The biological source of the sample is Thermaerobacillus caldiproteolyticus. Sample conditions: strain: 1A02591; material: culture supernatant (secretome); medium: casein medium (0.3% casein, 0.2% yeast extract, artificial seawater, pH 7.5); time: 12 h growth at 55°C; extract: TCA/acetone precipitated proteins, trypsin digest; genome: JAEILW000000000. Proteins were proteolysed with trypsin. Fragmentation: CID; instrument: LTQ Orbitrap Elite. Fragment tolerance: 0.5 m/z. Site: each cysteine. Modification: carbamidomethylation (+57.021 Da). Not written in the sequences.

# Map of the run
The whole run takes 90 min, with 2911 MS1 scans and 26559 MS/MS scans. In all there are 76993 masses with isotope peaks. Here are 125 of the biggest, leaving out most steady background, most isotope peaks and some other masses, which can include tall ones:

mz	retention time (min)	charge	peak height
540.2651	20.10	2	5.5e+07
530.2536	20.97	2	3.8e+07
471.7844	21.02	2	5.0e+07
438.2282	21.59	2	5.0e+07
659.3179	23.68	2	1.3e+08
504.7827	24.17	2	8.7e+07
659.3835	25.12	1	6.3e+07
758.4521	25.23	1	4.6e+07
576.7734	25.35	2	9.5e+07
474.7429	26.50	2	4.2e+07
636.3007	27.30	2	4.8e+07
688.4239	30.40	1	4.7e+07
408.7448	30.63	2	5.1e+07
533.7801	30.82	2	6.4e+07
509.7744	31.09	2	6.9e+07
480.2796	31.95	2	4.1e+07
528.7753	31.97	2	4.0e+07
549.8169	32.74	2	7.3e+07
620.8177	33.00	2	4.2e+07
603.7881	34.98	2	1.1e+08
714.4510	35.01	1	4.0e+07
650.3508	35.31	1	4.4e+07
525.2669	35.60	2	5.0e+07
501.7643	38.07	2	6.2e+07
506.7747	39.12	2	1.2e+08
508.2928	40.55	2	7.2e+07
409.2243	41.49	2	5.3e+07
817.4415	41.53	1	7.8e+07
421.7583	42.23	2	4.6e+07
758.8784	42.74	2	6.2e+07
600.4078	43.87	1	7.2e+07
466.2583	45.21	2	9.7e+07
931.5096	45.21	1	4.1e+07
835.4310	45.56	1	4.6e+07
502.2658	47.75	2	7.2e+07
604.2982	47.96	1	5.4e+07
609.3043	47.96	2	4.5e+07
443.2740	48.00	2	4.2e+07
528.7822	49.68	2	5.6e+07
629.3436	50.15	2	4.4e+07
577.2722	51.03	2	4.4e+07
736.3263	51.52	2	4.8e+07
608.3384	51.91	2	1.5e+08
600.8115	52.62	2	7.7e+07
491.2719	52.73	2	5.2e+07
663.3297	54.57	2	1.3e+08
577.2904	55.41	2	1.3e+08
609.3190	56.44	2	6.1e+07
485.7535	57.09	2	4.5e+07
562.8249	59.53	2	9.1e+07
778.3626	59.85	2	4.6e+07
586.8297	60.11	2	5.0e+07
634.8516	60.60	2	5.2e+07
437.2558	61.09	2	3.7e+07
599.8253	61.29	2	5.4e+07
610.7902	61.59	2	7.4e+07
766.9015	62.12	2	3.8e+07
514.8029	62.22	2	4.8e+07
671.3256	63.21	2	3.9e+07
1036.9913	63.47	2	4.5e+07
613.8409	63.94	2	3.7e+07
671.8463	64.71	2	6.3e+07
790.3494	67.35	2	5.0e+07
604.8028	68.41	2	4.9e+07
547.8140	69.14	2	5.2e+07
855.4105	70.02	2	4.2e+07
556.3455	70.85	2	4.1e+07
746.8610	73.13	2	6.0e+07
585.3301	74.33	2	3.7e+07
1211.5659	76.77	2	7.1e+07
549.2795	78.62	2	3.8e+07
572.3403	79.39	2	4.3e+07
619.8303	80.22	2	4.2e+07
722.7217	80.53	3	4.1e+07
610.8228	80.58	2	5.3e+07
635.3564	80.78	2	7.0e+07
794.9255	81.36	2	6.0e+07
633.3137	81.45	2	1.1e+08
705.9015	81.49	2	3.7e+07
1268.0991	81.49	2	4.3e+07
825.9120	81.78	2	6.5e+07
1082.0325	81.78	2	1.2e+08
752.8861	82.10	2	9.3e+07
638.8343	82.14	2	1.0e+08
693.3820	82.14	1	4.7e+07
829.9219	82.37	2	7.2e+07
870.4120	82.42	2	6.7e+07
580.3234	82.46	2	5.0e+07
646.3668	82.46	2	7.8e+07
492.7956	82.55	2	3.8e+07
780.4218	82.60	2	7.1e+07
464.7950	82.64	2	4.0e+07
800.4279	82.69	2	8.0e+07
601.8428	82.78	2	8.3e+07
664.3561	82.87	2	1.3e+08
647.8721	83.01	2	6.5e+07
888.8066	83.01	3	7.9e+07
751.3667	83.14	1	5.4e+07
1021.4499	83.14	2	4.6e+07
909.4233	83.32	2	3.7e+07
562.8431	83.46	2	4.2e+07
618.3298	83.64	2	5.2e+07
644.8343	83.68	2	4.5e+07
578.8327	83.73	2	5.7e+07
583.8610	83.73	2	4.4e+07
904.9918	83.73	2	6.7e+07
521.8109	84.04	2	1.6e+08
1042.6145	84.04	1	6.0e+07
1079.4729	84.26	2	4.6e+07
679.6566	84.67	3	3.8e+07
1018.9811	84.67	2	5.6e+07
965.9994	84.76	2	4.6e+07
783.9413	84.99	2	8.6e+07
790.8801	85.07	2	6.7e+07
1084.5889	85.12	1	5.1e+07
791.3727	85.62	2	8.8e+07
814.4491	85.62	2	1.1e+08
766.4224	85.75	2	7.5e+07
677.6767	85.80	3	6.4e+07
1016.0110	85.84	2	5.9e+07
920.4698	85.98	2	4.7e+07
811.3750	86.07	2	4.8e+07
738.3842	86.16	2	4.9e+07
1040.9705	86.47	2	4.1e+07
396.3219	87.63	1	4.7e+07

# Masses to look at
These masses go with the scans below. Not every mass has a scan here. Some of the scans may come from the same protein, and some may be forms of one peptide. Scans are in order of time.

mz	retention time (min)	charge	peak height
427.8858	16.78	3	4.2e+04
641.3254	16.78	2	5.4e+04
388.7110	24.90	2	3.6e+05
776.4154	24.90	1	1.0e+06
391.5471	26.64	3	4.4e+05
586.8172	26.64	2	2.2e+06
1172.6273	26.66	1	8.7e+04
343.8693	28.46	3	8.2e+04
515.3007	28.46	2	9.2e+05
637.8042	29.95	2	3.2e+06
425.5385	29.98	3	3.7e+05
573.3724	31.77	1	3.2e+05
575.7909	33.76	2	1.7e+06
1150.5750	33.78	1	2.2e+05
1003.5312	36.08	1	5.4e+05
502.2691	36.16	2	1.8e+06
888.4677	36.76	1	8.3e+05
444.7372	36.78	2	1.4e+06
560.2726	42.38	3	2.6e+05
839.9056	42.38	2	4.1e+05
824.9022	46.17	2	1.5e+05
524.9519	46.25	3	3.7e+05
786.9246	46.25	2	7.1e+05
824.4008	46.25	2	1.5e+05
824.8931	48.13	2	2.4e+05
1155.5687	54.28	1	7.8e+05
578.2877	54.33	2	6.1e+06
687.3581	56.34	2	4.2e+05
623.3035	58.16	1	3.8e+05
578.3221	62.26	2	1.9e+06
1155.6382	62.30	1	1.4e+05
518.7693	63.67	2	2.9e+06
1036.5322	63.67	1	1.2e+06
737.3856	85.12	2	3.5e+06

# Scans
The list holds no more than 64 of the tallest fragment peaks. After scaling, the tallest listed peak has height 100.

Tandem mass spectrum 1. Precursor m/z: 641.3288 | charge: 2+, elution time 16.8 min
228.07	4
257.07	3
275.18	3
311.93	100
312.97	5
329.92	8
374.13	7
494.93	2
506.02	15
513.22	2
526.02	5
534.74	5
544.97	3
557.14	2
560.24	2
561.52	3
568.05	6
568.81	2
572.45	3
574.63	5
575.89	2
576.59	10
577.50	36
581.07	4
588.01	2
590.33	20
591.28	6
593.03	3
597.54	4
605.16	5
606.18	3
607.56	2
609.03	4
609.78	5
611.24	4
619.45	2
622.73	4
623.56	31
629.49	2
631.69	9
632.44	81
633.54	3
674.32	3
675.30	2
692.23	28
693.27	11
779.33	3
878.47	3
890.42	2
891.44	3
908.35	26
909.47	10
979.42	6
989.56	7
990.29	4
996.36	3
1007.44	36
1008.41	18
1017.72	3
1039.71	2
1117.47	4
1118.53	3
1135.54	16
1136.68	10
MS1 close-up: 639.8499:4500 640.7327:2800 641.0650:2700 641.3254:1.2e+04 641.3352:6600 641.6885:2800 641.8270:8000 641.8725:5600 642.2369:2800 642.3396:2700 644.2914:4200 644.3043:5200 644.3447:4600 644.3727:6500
Suggested sequence: ERQYDSEVKK (90%)
Fragment matches:
m/z 275.18: y2
m/z 374.13: y3
m/z 560.24: b4-17
m/z 576.59: y9^2
m/z 590.33: y5
m/z 591.28: y5 iso1
m/z 632.44: prec-18^2
m/z 674.32: b5-18
m/z 692.23: b5
m/z 693.27: b5 iso1
m/z 779.33: b6
m/z 890.42: b7-18
m/z 908.35: b7
m/z 909.47: b7 iso1
m/z 1007.44: b8
m/z 1008.41: b8 iso1
m/z 1117.47: b9-18
m/z 1135.54: b9
m/z 1136.68: b9 iso1

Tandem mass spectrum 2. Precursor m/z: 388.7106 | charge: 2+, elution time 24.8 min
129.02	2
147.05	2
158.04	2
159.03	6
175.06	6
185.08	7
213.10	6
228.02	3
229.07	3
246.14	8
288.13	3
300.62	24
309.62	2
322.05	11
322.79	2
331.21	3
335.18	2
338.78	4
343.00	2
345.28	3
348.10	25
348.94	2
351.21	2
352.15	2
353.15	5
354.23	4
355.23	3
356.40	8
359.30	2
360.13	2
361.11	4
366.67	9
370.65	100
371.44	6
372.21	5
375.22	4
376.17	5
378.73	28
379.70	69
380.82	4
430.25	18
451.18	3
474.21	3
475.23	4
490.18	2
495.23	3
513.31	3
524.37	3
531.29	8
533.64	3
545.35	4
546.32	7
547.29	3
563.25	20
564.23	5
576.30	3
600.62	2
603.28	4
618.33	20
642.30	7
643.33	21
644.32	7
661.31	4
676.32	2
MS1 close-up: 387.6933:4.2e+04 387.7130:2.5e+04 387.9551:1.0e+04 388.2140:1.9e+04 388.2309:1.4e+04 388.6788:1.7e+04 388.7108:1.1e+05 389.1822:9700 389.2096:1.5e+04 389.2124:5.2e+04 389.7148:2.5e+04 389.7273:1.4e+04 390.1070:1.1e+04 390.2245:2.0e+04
Suggested sequence: ASSGIDVK (99%)
Fragment matches:
m/z 147.05: y1
m/z 159.03: b2
m/z 300.62: y6-18^2
m/z 361.11: y3
m/z 379.70: prec-18^2
m/z 474.21: y4
m/z 531.29: y5
m/z 618.33: y6

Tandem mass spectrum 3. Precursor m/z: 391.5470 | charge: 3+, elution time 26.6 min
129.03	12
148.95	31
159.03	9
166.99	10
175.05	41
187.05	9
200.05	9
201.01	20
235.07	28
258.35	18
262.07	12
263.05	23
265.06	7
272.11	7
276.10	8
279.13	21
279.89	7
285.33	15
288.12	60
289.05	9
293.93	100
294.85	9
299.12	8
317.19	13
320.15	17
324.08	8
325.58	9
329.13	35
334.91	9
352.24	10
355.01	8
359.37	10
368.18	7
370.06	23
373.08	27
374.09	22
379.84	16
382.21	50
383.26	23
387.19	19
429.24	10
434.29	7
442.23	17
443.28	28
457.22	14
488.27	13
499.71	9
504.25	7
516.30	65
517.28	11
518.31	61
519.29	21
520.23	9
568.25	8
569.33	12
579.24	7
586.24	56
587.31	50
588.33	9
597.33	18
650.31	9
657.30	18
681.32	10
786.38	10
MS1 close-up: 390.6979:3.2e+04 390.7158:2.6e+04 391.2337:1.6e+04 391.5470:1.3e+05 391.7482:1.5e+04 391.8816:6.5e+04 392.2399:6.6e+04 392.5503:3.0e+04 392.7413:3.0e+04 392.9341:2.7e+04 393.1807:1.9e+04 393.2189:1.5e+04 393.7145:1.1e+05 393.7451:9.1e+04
Suggested sequence: AKGEAEAEVIR (99%)
Fragment matches:
m/z 129.03: b3^2
m/z 175.05: y1
m/z 200.05: b2
m/z 288.12: y2
m/z 293.93: b6^2 or y5^2
m/z 329.13: b7^2
m/z 368.18: b4-18
m/z 387.19: y3
m/z 434.29: b9-18^2
m/z 443.28: b9^2
m/z 457.22: b5
m/z 499.71: b10^2
m/z 516.30: y4
m/z 517.28: y4 iso1
m/z 568.25: b6-18
m/z 586.24: b6
m/z 657.30: b7
m/z 786.38: b8

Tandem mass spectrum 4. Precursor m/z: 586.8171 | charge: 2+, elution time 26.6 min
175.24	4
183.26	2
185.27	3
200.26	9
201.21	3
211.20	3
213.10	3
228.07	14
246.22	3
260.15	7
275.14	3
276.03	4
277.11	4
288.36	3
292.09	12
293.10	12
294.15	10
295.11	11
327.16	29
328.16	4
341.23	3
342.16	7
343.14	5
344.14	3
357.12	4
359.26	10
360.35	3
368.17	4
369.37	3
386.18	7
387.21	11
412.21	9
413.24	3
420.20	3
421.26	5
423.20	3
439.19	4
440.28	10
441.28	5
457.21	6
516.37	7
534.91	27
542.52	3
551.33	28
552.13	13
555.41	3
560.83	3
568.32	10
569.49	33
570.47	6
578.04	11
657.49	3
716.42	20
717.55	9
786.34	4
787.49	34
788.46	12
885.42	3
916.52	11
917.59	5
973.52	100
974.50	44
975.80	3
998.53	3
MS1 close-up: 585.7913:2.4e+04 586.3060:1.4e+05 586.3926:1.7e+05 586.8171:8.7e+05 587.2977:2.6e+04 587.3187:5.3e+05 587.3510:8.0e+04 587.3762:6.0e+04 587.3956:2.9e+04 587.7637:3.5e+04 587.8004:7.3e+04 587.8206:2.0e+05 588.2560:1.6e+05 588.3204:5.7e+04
Same neutral mass as scan 3, at another charge and at about the same time. Recurring here: that scan's b2, b5, b7, b8, y1, y2, y3 and y4.
Suggested sequence: AKGEAEAEVIR (99%)
Fragment matches:
m/z 175.24: y1
m/z 183.26: b2-17
m/z 200.26: b2
m/z 288.36: y2
m/z 368.17: b4-18
m/z 386.18: b4
m/z 387.21: y3
m/z 439.19: b5-18
m/z 440.28: b5-17
m/z 457.21: b5
m/z 516.37: y4
m/z 551.33: y10^2
m/z 568.32: b6-18
m/z 578.04: prec-18^2
m/z 657.49: b7
m/z 716.42: y6
m/z 717.55: y6 iso1
m/z 786.34: b8
m/z 787.49: y7
m/z 788.46: y7 iso1
m/z 885.42: b9
m/z 916.52: y8
m/z 917.59: y8 iso1
m/z 973.52: y9
m/z 974.50: y9 iso1
m/z 998.53: b10

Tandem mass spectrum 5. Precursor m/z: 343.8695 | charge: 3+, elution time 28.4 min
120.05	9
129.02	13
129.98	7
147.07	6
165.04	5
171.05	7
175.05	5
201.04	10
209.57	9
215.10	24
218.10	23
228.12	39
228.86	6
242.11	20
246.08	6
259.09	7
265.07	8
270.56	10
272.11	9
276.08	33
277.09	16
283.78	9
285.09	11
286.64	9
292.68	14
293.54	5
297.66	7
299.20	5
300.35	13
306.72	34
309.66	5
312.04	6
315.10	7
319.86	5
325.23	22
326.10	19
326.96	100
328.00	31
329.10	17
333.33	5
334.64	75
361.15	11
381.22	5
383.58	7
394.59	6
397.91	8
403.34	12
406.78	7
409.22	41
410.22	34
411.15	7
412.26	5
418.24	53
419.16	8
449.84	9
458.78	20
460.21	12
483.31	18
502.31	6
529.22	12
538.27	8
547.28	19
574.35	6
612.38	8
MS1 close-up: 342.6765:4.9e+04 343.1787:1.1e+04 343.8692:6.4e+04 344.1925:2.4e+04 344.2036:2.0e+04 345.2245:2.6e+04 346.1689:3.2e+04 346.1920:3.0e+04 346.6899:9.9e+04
Suggested sequence: LKGLAEAEAK (99%)
Fragment matches:
m/z 147.07: y1
m/z 209.57: y4^2
m/z 218.10: y2
m/z 242.11: b2 or b5^2
m/z 299.20: b3
m/z 306.72: b6^2
m/z 309.66: y6^2
m/z 406.78: b8^2
m/z 418.24: y4
m/z 419.16: y4 iso1
m/z 458.78: y9^2
m/z 483.31: b5
m/z 547.28: y5
m/z 612.38: b6

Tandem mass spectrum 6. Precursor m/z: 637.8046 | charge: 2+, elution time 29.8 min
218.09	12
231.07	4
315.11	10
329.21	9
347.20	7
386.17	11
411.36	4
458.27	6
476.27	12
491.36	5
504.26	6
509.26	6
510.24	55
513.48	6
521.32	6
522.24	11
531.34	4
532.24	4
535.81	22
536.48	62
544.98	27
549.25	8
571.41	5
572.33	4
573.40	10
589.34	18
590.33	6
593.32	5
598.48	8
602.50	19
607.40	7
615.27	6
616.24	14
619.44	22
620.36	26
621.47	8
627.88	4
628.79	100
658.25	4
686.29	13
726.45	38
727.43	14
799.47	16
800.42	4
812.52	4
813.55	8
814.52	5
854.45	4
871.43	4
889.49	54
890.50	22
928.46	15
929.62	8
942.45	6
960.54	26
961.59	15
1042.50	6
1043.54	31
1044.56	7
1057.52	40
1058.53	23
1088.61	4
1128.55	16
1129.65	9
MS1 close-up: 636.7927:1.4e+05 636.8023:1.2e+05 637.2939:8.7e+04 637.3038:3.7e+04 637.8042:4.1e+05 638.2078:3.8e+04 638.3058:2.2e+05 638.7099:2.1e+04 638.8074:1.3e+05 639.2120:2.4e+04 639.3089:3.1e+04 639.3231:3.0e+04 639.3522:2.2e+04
Suggested sequence: ADQAYHLEEAK (99%)
Fragment matches:
m/z 218.09: y2
m/z 315.11: b3
m/z 329.21: y3-18
m/z 347.20: y3
m/z 386.17: b4
m/z 458.27: y4-18
m/z 476.27: y4
m/z 521.32: a5
m/z 531.34: b5-18
m/z 535.81: y9-18^2
m/z 544.98: y9^2
m/z 549.25: b5
m/z 571.41: y5-18
m/z 589.34: y5
m/z 590.33: y5 iso1
m/z 602.50: y10^2
m/z 628.79: prec-18^2
m/z 686.29: b6
m/z 726.45: y6
m/z 727.43: y6 iso1
m/z 799.47: b7
m/z 800.42: b7 iso1
m/z 871.43: y7-18
m/z 889.49: y7
m/z 890.50: y7 iso1
m/z 928.46: b8
m/z 929.62: b8 iso1
m/z 942.45: y8-18
m/z 960.54: y8
m/z 961.59: y8 iso1
m/z 1057.52: b9
m/z 1058.53: b9 iso1
m/z 1088.61: y9
m/z 1128.55: b10
m/z 1129.65: b10 iso1

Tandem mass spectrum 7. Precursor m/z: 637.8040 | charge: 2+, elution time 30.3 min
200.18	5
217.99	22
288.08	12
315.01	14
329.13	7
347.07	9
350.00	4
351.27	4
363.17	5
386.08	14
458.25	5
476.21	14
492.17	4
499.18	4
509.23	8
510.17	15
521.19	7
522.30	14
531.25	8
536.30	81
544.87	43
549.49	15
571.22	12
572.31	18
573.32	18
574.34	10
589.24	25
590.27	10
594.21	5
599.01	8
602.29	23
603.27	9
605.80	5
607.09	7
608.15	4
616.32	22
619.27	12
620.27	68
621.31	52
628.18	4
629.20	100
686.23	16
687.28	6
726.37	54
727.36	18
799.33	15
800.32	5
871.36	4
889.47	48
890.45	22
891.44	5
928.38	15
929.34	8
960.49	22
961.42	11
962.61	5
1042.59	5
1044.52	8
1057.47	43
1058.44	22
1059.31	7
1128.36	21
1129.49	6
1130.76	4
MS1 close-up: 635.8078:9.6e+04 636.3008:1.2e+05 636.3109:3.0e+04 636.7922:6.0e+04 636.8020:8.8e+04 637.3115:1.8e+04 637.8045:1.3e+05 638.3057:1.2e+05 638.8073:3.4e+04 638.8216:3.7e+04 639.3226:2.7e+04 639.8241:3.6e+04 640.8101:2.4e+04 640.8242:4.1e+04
The same precursor as scan 6. The peaks in common include that scan's y3, y4, y5, y6, y7, y8, y9^2 and y10^2.
Suggested sequence: ADQAYHLEEAK (99%)
Fragment matches:
m/z 200.18: y2-18
m/z 217.99: y2
m/z 315.01: b3
m/z 329.13: y3-18
m/z 347.07: y3
m/z 386.08: b4
m/z 458.25: y4-18
m/z 476.21: y4
m/z 521.19: a5
m/z 531.25: b5-18
m/z 544.87: y9^2
m/z 571.22: y5-18
m/z 572.31: y5-17
m/z 589.24: y5
m/z 590.27: y5 iso1
m/z 602.29: y10^2
m/z 629.20: prec-18^2
m/z 686.23: b6
m/z 687.28: b6 iso1
m/z 726.37: y6
m/z 727.36: y6 iso1
m/z 799.33: b7
m/z 800.32: b7 iso1
m/z 871.36: y7-18
m/z 889.47: y7
m/z 890.45: y7 iso1
m/z 928.38: b8
m/z 929.34: b8 iso1
m/z 960.49: y8
m/z 961.42: y8 iso1
m/z 1057.47: b9
m/z 1058.44: b9 iso1
m/z 1128.36: b10
m/z 1129.49: b10 iso1

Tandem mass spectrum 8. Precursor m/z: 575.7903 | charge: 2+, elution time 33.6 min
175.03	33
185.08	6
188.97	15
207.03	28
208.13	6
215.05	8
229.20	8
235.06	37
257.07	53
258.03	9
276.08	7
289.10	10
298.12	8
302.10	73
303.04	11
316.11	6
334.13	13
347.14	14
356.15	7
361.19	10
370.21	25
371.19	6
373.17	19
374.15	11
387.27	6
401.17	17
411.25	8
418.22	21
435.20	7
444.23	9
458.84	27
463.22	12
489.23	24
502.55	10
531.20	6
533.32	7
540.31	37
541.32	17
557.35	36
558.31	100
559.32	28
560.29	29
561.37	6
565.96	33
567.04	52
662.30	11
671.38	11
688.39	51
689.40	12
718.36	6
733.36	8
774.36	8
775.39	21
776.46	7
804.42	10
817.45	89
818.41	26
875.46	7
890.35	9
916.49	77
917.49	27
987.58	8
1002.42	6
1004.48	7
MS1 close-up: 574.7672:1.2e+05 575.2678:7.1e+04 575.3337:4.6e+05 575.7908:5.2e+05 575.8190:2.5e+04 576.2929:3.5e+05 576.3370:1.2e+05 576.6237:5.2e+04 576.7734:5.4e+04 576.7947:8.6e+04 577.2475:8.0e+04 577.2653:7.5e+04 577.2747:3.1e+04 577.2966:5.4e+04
Suggested sequence: YAVEQAAAAEK (99%)
Fragment matches:
m/z 207.03: a2
m/z 235.06: b2
m/z 276.08: y2
m/z 316.11: b3-18
m/z 334.13: b3
m/z 347.14: y3
m/z 401.17: y4-17
m/z 418.22: y4
m/z 435.20: a4
m/z 458.84: y9^2
m/z 463.22: b4
m/z 489.23: y5
m/z 560.29: y6
m/z 561.37: y6 iso1
m/z 567.04: prec-18^2
m/z 662.30: b6
m/z 671.38: y7-17
m/z 688.39: y7
m/z 689.40: y7 iso1
m/z 733.36: b7
m/z 804.42: b8
m/z 817.45: y8
m/z 818.41: y8 iso1
m/z 875.46: b9
m/z 916.49: y9
m/z 917.49: y9 iso1
m/z 987.58: y10
m/z 1004.48: b10

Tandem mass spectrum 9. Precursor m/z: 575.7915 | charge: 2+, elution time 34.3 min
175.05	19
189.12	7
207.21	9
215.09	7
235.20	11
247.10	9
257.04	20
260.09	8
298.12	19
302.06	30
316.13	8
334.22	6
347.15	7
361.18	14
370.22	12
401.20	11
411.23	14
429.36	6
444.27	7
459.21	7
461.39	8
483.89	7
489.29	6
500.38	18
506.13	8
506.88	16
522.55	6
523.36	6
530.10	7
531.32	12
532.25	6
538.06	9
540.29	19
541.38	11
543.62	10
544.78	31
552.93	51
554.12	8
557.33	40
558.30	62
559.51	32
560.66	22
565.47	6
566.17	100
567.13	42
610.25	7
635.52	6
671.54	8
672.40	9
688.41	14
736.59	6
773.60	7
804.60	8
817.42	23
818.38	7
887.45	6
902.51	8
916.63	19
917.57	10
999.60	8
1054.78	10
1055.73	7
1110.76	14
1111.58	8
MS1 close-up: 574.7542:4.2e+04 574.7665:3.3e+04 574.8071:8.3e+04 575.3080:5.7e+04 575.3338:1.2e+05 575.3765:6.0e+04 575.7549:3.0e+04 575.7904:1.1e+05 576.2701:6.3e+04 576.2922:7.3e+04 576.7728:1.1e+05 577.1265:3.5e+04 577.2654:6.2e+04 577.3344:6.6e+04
Same precursor as scan 8. The peaks in common include scan 8's b2, b3, b8, y3, y5, y7, y8 and y9.
Suggested sequence: YAVEQAAAAEK (99%)
Fragment matches:
m/z 207.21: a2
m/z 235.20: b2
m/z 316.13: b3-18
m/z 334.22: b3
m/z 347.15: y3
m/z 401.20: y4-17
m/z 489.29: y5
m/z 671.54: y7-17
m/z 688.41: y7
m/z 804.60: b8
m/z 817.42: y8
m/z 818.38: y8 iso1
m/z 916.63: y9
m/z 917.57: y9 iso1

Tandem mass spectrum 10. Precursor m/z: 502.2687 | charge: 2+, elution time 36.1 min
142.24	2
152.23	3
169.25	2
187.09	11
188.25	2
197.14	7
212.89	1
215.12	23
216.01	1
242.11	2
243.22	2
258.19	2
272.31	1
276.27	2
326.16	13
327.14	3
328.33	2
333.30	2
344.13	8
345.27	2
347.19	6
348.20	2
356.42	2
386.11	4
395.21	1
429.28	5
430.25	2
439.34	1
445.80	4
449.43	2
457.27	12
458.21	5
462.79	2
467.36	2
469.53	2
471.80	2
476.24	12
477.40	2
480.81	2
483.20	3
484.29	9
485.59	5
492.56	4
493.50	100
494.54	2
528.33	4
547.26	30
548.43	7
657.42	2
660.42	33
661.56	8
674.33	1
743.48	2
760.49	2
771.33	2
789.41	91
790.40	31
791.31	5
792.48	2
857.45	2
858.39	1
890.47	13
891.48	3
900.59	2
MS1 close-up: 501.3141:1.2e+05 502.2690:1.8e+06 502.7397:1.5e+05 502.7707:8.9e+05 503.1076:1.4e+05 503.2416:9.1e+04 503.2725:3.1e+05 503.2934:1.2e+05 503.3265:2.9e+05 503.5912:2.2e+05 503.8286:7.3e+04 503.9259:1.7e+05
Suggested sequence: LTEIAEAEK (99%)
Fragment matches:
m/z 187.09: a2
m/z 197.14: b2-18
m/z 215.12: b2
m/z 258.19: y2-18
m/z 326.16: b3-18
m/z 344.13: b3
m/z 347.19: y3
m/z 429.28: a4
m/z 445.80: y8^2
m/z 457.27: b4
m/z 476.24: y4
m/z 477.40: y4 iso1
m/z 493.50: prec-18^2
m/z 528.33: b5
m/z 547.26: y5
m/z 548.43: y5 iso1
m/z 660.42: y6
m/z 661.56: y6 iso1
m/z 789.41: y7
m/z 790.40: y7 iso1
m/z 890.47: y8
m/z 891.48: y8 iso1

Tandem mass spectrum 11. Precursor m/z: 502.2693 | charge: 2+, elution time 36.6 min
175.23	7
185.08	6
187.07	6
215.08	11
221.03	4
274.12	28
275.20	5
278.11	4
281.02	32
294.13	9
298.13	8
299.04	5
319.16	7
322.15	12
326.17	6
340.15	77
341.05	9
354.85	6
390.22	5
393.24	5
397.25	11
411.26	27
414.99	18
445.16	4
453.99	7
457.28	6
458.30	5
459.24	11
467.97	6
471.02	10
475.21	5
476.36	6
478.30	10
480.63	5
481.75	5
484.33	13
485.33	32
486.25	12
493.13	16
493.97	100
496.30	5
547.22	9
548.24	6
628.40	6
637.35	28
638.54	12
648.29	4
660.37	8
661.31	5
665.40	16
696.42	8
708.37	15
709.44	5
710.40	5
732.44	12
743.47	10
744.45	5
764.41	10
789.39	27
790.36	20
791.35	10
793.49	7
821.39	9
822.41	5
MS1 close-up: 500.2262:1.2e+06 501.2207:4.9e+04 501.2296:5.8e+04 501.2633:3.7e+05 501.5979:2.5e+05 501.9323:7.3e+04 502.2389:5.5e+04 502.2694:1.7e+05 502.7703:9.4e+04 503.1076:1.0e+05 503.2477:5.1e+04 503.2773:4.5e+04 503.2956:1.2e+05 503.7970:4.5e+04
The same precursor as scan 10. The peaks in common include that scan's b2, b4, y4, y5, y6 and y7.
Suggested sequence: LTEIAEAEK (95%)
Fragment matches:
m/z 187.07: a2
m/z 215.08: b2
m/z 274.12: y5^2
m/z 326.17: b3-18
m/z 457.28: b4
m/z 459.24: y4-17
m/z 476.36: y4
m/z 493.13: prec-18^2
m/z 547.22: y5
m/z 660.37: y6
m/z 661.31: y6 iso1
m/z 789.39: y7

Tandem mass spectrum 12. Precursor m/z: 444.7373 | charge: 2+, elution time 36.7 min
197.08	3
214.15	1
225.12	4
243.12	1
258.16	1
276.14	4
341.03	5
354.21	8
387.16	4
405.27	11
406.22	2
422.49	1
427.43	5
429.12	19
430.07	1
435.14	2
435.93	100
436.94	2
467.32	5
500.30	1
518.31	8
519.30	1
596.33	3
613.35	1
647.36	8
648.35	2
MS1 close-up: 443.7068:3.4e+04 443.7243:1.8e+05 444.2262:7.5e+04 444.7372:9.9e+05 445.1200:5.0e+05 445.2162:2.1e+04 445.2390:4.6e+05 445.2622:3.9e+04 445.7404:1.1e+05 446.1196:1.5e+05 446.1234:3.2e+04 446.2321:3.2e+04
Suggested sequence: QIELEEK (99%)
Fragment matches:
m/z 225.12: b2-17
m/z 276.14: y2
m/z 354.21: b3-17
m/z 387.16: y3-18
m/z 405.27: y3
m/z 406.22: y3 iso1
m/z 435.93: prec-18^2
m/z 467.32: b4-17
m/z 518.31: y4
m/z 519.30: y4 iso1
m/z 596.33: b5-17
m/z 613.35: b5
m/z 647.36: y5
m/z 648.35: y5 iso1

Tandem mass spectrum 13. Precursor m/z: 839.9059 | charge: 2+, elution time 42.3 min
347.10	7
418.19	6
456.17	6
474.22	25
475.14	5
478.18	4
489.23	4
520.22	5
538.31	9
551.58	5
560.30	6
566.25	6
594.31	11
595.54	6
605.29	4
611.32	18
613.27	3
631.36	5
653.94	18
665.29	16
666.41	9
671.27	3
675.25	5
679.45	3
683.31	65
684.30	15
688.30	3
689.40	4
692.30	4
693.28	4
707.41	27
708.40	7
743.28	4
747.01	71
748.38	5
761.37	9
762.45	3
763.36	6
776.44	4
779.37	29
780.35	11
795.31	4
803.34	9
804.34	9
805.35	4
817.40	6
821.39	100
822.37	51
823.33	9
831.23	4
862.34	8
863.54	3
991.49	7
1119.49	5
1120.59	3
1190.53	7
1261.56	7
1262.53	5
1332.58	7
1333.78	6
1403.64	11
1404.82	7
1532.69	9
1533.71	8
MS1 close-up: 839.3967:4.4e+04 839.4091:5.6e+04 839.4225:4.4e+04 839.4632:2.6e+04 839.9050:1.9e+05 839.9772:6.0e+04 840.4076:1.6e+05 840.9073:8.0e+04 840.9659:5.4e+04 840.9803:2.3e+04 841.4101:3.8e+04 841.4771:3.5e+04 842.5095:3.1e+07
Relative to scan 9, the neutral mass is about 528.23 Da heavier. The peaks in common include that scan's y3, y5, y7 and y8. Shifted by that mass: that scan's b2 to 763.36 (b7 here), b3 to 862.34 (b8 here), b8 to 1332.58 (b13 here).
Suggested sequence: ADADRYAVEQAAAAEK (99%)
Fragment matches:
m/z 347.10: y3
m/z 418.19: y4
m/z 489.23: y5
m/z 560.30: y6
m/z 653.94: y12^2
m/z 671.27: y7-17
m/z 675.25: b6-17
m/z 688.30: y7
m/z 692.30: b6
m/z 747.01: y14^2
m/z 763.36: b7
m/z 817.40: y8
m/z 862.34: b8
m/z 991.49: b9
m/z 1119.49: b10
m/z 1120.59: b10 iso1
m/z 1190.53: b11
m/z 1261.56: b12
m/z 1262.53: b12 iso1
m/z 1332.58: b13
m/z 1403.64: b14
m/z 1404.82: b14 iso1
m/z 1532.69: b15
m/z 1533.71: b15 iso1

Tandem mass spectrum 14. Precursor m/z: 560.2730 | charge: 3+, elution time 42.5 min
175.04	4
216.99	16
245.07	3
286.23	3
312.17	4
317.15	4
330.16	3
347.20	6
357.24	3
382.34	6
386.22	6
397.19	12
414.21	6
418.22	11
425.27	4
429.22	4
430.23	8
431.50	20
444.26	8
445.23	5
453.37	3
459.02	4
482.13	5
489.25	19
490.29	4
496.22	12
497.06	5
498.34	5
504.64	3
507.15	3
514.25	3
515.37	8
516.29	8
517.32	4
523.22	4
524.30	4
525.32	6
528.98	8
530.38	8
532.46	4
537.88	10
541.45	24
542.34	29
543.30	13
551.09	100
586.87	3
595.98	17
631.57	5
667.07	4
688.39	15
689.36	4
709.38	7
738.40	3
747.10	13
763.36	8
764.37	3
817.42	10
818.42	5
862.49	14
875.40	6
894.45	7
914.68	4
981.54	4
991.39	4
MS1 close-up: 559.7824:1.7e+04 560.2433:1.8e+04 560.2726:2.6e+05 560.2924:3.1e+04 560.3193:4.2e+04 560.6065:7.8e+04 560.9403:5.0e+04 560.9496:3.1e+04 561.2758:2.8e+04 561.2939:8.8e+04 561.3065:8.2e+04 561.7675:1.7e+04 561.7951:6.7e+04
The same neutral mass as scan 13, at another charge and at about the same time. The peaks in common include scan 13's b8, b9, y3, y4, y5, y7, y8 and y14^2.
Suggested sequence: ADADRYAVEQAAAAEK (99%)
Fragment matches:
m/z 330.16: y3-17
m/z 347.20: y3
m/z 418.22: y4
m/z 489.25: y5
m/z 490.29: y5 iso1
m/z 496.22: b9^2
m/z 542.34: y6-18
m/z 551.09: b10-18^2
m/z 595.98: b11^2
m/z 688.39: y7
m/z 689.36: y7 iso1
m/z 747.10: y14^2
m/z 763.36: b7
m/z 764.37: b7 iso1
m/z 817.42: y8
m/z 818.42: y8 iso1
m/z 862.49: b8
m/z 991.39: b9

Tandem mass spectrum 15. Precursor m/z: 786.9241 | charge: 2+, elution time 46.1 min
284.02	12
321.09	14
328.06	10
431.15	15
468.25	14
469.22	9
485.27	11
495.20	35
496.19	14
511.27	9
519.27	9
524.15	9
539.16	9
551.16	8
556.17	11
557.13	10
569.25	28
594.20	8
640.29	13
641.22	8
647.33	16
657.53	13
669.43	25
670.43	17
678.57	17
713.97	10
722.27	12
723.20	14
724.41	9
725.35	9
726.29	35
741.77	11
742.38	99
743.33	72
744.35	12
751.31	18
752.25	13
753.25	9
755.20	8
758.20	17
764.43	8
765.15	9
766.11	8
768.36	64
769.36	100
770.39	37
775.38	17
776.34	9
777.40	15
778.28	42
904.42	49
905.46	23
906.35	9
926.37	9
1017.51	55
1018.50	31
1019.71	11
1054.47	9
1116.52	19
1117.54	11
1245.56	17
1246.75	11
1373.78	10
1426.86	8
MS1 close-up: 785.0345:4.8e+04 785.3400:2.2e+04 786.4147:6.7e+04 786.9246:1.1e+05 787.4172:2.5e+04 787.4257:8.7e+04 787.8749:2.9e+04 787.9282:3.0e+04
Suggested sequence: AKQEVIEQQMQIK (99%)
Fragment matches:
m/z 328.06: b3
m/z 519.27: y4
m/z 539.16: b5-17
m/z 556.17: b5
m/z 647.33: y5
m/z 669.43: b6
m/z 713.97: b12^2
m/z 742.38: y12-18^2
m/z 751.31: y12^2
m/z 775.38: y6
m/z 776.34: y6 iso1
m/z 778.28: prec-18^2
m/z 904.42: y7
m/z 905.46: y7 iso1
m/z 926.37: b8
m/z 1017.51: y8
m/z 1018.50: y8 iso1
m/z 1054.47: b9
m/z 1116.52: y9
m/z 1117.54: y9 iso1
m/z 1245.56: y10
m/z 1246.75: y10 iso1
m/z 1373.78: y11

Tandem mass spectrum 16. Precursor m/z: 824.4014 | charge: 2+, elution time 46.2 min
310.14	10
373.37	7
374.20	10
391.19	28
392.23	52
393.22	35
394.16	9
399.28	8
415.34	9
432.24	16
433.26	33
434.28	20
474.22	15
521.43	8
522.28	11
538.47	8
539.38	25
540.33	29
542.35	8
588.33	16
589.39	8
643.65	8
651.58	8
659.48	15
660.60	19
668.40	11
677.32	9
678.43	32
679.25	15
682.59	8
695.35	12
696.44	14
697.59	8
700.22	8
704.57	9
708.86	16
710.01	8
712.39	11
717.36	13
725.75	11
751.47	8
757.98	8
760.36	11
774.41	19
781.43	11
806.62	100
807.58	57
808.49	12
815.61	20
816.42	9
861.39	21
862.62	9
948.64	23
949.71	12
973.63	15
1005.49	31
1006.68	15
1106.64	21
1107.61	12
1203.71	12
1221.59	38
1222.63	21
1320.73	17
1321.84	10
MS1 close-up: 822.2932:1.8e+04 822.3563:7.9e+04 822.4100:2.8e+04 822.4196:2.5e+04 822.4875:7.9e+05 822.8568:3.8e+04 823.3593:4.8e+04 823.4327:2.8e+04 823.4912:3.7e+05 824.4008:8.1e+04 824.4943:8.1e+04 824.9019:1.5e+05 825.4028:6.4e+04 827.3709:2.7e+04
Suggested sequence: ITIVDTGSSDANGGANR (99%)
Fragment matches:
m/z 474.22: y5
m/z 542.35: b5
m/z 588.33: y6
m/z 589.39: y6 iso1
m/z 659.48: y7
m/z 682.59: b7-18
m/z 717.36: y15^2
m/z 774.41: y8
m/z 815.61: prec-18^2
m/z 861.39: y9
m/z 1005.49: y11
m/z 1006.68: y11 iso1
m/z 1106.64: y12
m/z 1107.61: y12 iso1
m/z 1221.59: y13
m/z 1222.63: y13 iso1
m/z 1320.73: y14
m/z 1321.84: y14 iso1

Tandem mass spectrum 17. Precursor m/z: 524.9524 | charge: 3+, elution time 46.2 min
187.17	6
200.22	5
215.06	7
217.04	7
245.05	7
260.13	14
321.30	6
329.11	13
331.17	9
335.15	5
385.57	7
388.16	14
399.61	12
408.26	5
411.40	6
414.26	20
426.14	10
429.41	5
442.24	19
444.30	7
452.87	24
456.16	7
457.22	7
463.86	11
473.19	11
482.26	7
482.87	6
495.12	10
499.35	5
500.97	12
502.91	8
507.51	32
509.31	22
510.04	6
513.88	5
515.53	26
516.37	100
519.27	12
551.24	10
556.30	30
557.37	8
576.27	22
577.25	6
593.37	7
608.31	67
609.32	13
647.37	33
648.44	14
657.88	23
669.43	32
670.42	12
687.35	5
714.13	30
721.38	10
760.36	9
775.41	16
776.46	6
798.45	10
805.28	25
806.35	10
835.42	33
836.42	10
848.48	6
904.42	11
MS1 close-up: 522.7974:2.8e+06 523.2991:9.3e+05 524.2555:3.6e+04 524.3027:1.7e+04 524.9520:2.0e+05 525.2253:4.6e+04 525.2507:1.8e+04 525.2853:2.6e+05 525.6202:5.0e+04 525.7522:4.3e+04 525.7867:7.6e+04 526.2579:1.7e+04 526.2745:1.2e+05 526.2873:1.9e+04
Same neutral mass as scan 15, in a different charge state and at about the same time. The peaks in common include that scan's b5, b6, b12^2, y4, y5, y6 and y7.
Suggested sequence: AKQEVIEQQMQIK (99%)
Fragment matches:
m/z 200.22: b2
m/z 260.13: y2 or y4^2
m/z 335.15: b6^2
m/z 388.16: y3 or y6^2
m/z 399.61: b7^2
m/z 452.87: y7^2
m/z 457.22: b4
m/z 463.86: b8^2
m/z 509.31: y8^2
m/z 519.27: y4
m/z 556.30: b5
m/z 557.37: b5 iso1
m/z 593.37: b10^2
m/z 647.37: y5
m/z 648.44: y5 iso1
m/z 669.43: b6
m/z 670.42: b6 iso1
m/z 687.35: y11^2
m/z 714.13: b12^2
m/z 775.41: y6
m/z 776.46: y6 iso1
m/z 798.45: b7
m/z 904.42: y7

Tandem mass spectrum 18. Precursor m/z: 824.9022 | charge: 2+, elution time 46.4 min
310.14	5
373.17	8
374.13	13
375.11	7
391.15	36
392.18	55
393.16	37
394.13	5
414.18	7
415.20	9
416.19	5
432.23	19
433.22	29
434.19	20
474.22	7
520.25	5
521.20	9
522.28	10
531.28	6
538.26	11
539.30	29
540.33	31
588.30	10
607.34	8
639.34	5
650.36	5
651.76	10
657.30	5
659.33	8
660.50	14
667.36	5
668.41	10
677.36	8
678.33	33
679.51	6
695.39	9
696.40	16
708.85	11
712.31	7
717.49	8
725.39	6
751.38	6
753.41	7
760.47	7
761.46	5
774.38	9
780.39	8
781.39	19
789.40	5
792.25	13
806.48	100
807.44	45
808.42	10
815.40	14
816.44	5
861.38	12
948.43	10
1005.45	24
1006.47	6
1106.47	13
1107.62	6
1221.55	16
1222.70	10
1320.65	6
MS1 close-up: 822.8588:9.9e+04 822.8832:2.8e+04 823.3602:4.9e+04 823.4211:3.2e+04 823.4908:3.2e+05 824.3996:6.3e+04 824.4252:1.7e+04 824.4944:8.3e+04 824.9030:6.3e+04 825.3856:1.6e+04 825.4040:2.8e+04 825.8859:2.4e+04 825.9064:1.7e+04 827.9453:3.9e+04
Suggested sequence: ITIVDTGSSDANGGANR via the M+1 peak (90%)
Fragment matches:
m/z 310.14: b3-18
m/z 474.22: y5
m/z 588.30: y6
m/z 651.76: y14-18^2
m/z 659.33: y7
m/z 717.49: y15^2
m/z 774.38: y8
m/z 815.40: prec-18^2
m/z 861.38: y9
m/z 948.43: y10
m/z 1005.45: y11
m/z 1006.47: y11 iso1
m/z 1106.47: y12
m/z 1107.62: y12 iso1
m/z 1221.55: y13
m/z 1222.70: y13 iso1
m/z 1320.65: y14

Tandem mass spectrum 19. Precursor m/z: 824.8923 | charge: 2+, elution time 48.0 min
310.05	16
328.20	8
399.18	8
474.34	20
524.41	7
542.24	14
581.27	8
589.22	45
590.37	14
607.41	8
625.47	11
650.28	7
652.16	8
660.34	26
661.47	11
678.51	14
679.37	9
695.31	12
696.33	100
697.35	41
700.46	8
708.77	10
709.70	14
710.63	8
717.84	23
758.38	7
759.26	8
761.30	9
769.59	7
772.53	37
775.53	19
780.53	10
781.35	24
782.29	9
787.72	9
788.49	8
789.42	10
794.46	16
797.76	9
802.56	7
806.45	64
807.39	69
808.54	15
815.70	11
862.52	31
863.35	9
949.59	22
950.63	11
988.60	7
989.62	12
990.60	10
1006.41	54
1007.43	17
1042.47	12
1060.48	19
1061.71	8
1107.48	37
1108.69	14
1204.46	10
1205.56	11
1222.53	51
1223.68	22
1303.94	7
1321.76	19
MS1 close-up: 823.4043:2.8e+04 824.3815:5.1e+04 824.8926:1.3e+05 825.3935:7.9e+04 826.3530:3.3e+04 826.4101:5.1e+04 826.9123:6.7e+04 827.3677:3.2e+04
Relative to scan 16, this peptide measures about 0.98 Da heavier. Shared peaks include that scan's b5, y5 and y15^2.
Suggested sequence: ITIVDTGSSDAN(deam)GGANR (95%)
Fragment matches:
m/z 328.20: b3
m/z 399.18: y4-18 or a4
m/z 474.34: y5
m/z 524.41: b5-18
m/z 542.24: b5
m/z 589.22: y6
m/z 590.37: y6 iso1
m/z 625.47: b6-18
m/z 660.34: y7
m/z 661.47: y7 iso1
m/z 700.46: b7
m/z 717.84: y15^2
m/z 758.38: y8-17
m/z 769.59: b8-18
m/z 775.53: y8
m/z 862.52: y9
m/z 863.35: y9 iso1
m/z 949.59: y10
m/z 950.63: y10 iso1
m/z 988.60: y11-18
m/z 989.62: b10
m/z 1006.41: y11
m/z 1007.43: y11 iso1
m/z 1042.47: b11-18
m/z 1060.48: b11
m/z 1107.48: y12
m/z 1205.56: y13-17
m/z 1222.53: y13
m/z 1223.68: y13 iso1
m/z 1321.76: y14

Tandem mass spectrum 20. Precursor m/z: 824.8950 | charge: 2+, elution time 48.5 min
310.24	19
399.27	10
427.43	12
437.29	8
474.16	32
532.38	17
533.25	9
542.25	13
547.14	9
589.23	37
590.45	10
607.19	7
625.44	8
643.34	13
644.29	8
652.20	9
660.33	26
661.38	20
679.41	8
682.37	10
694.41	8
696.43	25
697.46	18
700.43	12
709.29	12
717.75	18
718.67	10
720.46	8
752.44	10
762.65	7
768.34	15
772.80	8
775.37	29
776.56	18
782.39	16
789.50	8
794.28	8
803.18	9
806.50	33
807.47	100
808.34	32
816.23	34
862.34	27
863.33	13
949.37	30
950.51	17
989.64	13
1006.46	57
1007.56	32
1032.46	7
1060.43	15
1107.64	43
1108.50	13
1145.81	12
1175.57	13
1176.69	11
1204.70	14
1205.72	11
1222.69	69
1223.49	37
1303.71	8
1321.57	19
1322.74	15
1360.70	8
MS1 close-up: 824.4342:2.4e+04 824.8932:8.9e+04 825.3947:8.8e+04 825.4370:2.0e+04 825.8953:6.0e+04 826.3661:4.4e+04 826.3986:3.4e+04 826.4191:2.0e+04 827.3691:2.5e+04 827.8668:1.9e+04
The same precursor as scan 19. Recurring here: scan 19's y8, y9, y10, y11, y12, y13, y14 and y15^2.
Suggested sequence: ITIVDTGSSDAN(deam)GGANR (99%)
Fragment matches:
m/z 310.24: b3-18
m/z 399.27: a4 or y4-18
m/z 427.43: b4
m/z 474.16: y5
m/z 542.25: b5
m/z 589.23: y6
m/z 625.44: b6-18
m/z 643.34: b6
m/z 660.33: y7
m/z 682.37: b7-18
m/z 700.43: b7
m/z 717.75: y15^2
m/z 768.34: y16^2
m/z 775.37: y8
m/z 776.56: y8 iso1
m/z 816.23: prec-18^2
m/z 862.34: y9
m/z 863.33: y9 iso1
m/z 949.37: y10
m/z 950.51: y10 iso1
m/z 989.64: b10
m/z 1006.46: y11
m/z 1007.56: y11 iso1
m/z 1032.46: a11
m/z 1060.43: b11
m/z 1107.64: y12
m/z 1108.50: y12 iso1
m/z 1175.57: b12
m/z 1176.69: b12 iso1
m/z 1222.69: y13
m/z 1223.49: y13 iso1
m/z 1321.57: y14
m/z 1322.74: y14 iso1
m/z 1360.70: b15

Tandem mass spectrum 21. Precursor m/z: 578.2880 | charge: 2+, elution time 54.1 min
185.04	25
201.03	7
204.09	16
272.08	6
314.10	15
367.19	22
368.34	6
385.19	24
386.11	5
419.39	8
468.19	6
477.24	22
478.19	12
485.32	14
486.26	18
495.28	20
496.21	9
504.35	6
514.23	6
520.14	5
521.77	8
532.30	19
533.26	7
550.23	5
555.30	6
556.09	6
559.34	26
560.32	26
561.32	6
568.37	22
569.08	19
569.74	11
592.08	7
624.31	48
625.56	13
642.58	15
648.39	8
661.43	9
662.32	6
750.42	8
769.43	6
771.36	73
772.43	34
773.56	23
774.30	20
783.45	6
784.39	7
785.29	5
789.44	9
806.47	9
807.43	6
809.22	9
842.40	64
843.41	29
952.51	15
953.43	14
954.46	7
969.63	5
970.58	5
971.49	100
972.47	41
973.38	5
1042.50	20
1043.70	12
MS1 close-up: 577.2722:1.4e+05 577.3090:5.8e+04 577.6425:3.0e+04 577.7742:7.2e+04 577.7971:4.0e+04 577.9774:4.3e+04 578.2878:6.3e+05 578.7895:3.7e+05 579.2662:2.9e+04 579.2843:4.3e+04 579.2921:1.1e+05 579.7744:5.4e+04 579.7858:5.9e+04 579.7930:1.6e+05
Suggested sequence: IAEAFEQYGK (99%)
Fragment matches:
m/z 185.04: b2
m/z 204.09: y2
m/z 314.10: b3
m/z 367.19: y3 or b4-18
m/z 385.19: b4
m/z 386.11: b4 iso1
m/z 477.24: y4-18
m/z 486.26: y8^2
m/z 495.28: y4
m/z 496.21: y4 iso1
m/z 504.35: a5
m/z 514.23: b5-18
m/z 521.77: y9^2
m/z 532.30: b5
m/z 533.26: b5 iso1
m/z 569.08: prec-18^2
m/z 624.31: y5
m/z 661.43: b6
m/z 771.36: y6
m/z 772.43: y6 iso1
m/z 789.44: b7
m/z 842.40: y7
m/z 843.41: y7 iso1
m/z 952.51: b8
m/z 971.49: y8
m/z 972.47: y8 iso1
m/z 1042.50: y9
m/z 1043.70: y9 iso1

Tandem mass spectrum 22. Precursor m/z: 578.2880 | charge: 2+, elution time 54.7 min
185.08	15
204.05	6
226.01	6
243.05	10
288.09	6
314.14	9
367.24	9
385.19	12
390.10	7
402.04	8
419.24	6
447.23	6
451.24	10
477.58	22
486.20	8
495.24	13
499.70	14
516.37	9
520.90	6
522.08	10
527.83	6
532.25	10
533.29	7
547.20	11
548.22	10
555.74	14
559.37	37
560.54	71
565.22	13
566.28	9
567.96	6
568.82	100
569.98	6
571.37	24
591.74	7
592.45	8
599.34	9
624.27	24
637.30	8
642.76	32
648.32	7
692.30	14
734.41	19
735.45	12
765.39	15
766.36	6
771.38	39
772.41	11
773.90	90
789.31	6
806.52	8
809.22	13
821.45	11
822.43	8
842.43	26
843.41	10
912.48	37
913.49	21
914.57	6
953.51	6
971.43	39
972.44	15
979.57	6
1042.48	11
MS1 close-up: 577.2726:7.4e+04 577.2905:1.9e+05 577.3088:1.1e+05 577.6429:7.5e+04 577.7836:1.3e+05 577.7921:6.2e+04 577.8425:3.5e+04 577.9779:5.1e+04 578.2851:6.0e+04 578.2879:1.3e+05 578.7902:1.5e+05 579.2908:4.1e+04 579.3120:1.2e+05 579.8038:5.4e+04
The same precursor as scan 21. The peaks in common include that scan's y2, y4, y5, y6, y7, y8, y8^2 and y9.
Suggested sequence: IAEAFEQYGK (99%)
Fragment matches:
m/z 185.08: b2
m/z 204.05: y2
m/z 314.14: b3
m/z 367.24: y3 or b4-18
m/z 385.19: b4
m/z 486.20: y8^2
m/z 495.24: y4
m/z 532.25: b5
m/z 568.82: prec-18^2
m/z 624.27: y5
m/z 771.38: y6
m/z 772.41: y6 iso1
m/z 789.31: b7
m/z 842.43: y7
m/z 843.41: y7 iso1
m/z 953.51: y8-18
m/z 971.43: y8
m/z 972.44: y8 iso1
m/z 1042.48: y9

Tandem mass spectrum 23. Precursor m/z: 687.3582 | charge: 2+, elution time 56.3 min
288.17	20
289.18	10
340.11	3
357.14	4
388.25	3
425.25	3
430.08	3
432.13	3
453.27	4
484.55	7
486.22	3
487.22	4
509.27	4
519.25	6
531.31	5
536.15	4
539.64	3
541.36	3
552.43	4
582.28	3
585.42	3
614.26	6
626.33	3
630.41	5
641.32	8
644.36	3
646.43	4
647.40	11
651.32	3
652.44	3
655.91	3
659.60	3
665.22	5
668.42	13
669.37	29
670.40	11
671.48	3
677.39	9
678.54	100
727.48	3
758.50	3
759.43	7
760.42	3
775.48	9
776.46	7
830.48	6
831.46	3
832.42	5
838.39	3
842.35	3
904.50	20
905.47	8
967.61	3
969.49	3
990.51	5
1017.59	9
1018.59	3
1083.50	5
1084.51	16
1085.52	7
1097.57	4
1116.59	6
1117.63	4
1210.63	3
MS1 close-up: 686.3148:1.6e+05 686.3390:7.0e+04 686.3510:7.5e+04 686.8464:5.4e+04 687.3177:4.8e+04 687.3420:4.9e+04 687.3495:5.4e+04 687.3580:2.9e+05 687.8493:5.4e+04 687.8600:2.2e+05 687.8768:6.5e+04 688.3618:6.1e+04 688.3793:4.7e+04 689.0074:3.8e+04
Against scan 15, the neutral mass is about 199.13 Da lighter. Recurring here: that scan's y4, y5, y6, y7, y8 and y9. Moved by the same mass: that scan's b5 to 357.14 (b3 here), b8 to 727.48 (b6 here).
Suggested sequence: QEVIEQQMQIK (99%)
Fragment matches:
m/z 340.11: b3-17
m/z 357.14: b3
m/z 388.25: y3
m/z 453.27: b4-17
m/z 509.27: y8^2
m/z 519.25: y4
m/z 582.28: b5-17
m/z 630.41: y5-17
m/z 647.40: y5
m/z 678.54: prec-18^2
m/z 727.48: b6
m/z 758.50: y6-17
m/z 775.48: y6
m/z 838.39: b7-17
m/z 904.50: y7
m/z 905.47: y7 iso1
m/z 969.49: b8-17
m/z 1017.59: y8
m/z 1018.59: y8 iso1
m/z 1097.57: b9-17
m/z 1116.59: y9
m/z 1117.63: y9 iso1
m/z 1210.63: b10-17

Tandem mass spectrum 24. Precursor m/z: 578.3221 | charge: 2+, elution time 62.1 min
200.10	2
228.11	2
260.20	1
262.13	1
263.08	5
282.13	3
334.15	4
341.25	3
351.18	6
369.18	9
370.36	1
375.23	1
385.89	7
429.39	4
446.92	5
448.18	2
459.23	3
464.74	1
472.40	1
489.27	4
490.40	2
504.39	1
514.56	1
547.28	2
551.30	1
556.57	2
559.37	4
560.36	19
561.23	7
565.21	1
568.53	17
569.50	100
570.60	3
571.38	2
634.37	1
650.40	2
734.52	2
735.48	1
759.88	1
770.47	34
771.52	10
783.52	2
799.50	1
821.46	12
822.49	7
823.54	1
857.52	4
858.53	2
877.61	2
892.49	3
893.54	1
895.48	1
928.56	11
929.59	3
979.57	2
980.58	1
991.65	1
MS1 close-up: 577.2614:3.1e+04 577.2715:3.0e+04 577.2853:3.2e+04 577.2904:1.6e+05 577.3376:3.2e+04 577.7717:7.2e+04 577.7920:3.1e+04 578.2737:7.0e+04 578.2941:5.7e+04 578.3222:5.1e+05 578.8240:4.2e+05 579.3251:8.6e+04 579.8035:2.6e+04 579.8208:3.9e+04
Suggested sequence: QVASPLANIDK (99%)
Fragment matches:
m/z 282.13: b3-17
m/z 369.18: b4-17
m/z 370.36: b4-17 iso1
m/z 385.89: y7^2
m/z 429.39: y8^2
m/z 489.27: y4
m/z 560.36: y5
m/z 561.23: y5 iso1
m/z 569.50: prec-18^2
m/z 770.47: y7
m/z 771.52: y7 iso1
m/z 857.52: y8
m/z 858.53: y8 iso1
m/z 928.56: y9
m/z 929.59: y9 iso1

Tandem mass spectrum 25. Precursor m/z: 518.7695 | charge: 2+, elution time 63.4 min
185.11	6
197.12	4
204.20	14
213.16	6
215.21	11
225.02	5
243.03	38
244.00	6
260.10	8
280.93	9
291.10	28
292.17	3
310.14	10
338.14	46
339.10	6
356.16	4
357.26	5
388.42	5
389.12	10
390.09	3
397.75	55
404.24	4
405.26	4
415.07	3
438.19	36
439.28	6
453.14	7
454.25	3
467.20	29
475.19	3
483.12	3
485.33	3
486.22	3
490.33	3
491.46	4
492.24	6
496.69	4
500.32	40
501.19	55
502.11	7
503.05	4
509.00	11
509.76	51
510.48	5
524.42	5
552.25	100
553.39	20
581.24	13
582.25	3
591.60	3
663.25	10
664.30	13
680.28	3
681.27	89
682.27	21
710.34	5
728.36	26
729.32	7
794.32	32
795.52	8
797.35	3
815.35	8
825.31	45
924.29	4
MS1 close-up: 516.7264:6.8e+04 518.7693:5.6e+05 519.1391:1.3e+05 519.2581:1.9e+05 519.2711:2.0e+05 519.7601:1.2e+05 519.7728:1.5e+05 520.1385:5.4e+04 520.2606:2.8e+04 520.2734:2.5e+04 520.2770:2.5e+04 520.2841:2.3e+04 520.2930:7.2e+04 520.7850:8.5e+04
Suggested sequence: ELLENFSGK (99%)
Fragment matches:
m/z 204.20: y2
m/z 215.21: a2
m/z 225.02: b2-18
m/z 243.03: b2
m/z 291.10: y3
m/z 338.14: b3-18
m/z 356.16: b3
m/z 397.75: y7^2
m/z 438.19: y4
m/z 439.28: y4 iso1
m/z 467.20: b4-18
m/z 485.33: b4
m/z 509.76: prec-18^2
m/z 552.25: y5
m/z 553.39: y5 iso1
m/z 581.24: b5-18
m/z 663.25: y6-18
m/z 664.30: y6-17
m/z 681.27: y6
m/z 682.27: y6 iso1
m/z 728.36: b6-18
m/z 794.32: y7
m/z 795.52: y7 iso1
m/z 815.35: b7-18

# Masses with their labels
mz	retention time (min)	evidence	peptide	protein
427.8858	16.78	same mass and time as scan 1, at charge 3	ERQYDSEVKK	Flotillin (A0A7V9ZA20)
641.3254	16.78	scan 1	ERQYDSEVKK	Flotillin (A0A7V9ZA20)
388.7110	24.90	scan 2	ASSGIDVK	Flotillin (A0A7V9ZA20)
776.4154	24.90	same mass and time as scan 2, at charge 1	ASSGIDVK	Flotillin (A0A7V9ZA20)
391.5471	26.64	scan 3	AKGEAEAEVIR	Flotillin (A0A7V9ZA20)
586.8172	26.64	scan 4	AKGEAEAEVIR	Flotillin (A0A7V9ZA20)
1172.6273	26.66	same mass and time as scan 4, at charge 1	AKGEAEAEVIR	Flotillin (A0A7V9ZA20)
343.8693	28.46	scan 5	LKGLAEAEAK	Flotillin (A0A7V9ZA20)
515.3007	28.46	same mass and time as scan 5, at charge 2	LKGLAEAEAK	Flotillin (A0A7V9ZA20)
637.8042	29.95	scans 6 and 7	ADQAYHLEEAK	Flotillin (A0A7V9ZA20)
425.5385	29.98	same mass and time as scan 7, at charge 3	ADQAYHLEEAK	Flotillin (A0A7V9ZA20)
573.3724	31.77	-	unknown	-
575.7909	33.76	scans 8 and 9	YAVEQAAAAEK	Flotillin (A0A7V9ZA20)
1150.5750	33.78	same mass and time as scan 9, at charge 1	YAVEQAAAAEK	Flotillin (A0A7V9ZA20)
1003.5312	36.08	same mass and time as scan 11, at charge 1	LTEIAEAEK	Flotillin (A0A7V9ZA20)
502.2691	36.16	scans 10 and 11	LTEIAEAEK	Flotillin (A0A7V9ZA20)
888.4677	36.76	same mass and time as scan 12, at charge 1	QIELEEK	Flotillin (A0A7V9ZA20)
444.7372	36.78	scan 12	QIELEEK	Flotillin (A0A7V9ZA20)
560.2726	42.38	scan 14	ADADRYAVEQAAAAEK	Flotillin (A0A7V9ZA20)
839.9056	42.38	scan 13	ADADRYAVEQAAAAEK	Flotillin (A0A7V9ZA20)
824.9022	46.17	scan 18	ITIVDTGSSDANGGANR via the M+1 peak	Flotillin (A0A7V9ZA20)
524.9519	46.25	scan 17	AKQEVIEQQMQIK	Flotillin (A0A7V9ZA20)
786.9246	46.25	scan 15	AKQEVIEQQMQIK	Flotillin (A0A7V9ZA20)
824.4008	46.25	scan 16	ITIVDTGSSDANGGANR	Flotillin (A0A7V9ZA20)
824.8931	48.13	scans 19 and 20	ITIVDTGSSDAN(deam)GGANR	Flotillin (A0A7V9ZA20)
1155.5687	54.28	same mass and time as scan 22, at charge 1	IAEAFEQYGK	Flotillin (A0A7V9ZA20)
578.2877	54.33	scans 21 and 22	IAEAFEQYGK	Flotillin (A0A7V9ZA20)
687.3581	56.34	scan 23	QEVIEQQMQIK	Flotillin (A0A7V9ZA20)
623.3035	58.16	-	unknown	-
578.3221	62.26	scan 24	QVASPLANIDK	Flotillin (A0A7V9ZA20)
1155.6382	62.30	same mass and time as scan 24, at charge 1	QVASPLANIDK	Flotillin (A0A7V9ZA20)
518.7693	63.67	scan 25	ELLENFSGK	Flotillin (A0A7V9ZA20)
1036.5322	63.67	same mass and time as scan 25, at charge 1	ELLENFSGK	Flotillin (A0A7V9ZA20)
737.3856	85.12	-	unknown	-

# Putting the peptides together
- Scans 1, 2, 3, 4, 5, 6, 7, 8, 9, 10, 11, 12, 13, 14, 15, 16, 17, 18, 19, 20, 21, 22, 23, 24 and 25: 15 peptides of Flotillin (HNR31_003644, A0A7V9ZA20, Thermaerobacillus caldiproteolyticus). These scans cover residues 240-248, 268-291, 298-304, 310-319, 321-336, 374-394, 397-406, 423-450 and 468-484 of its 506 residues.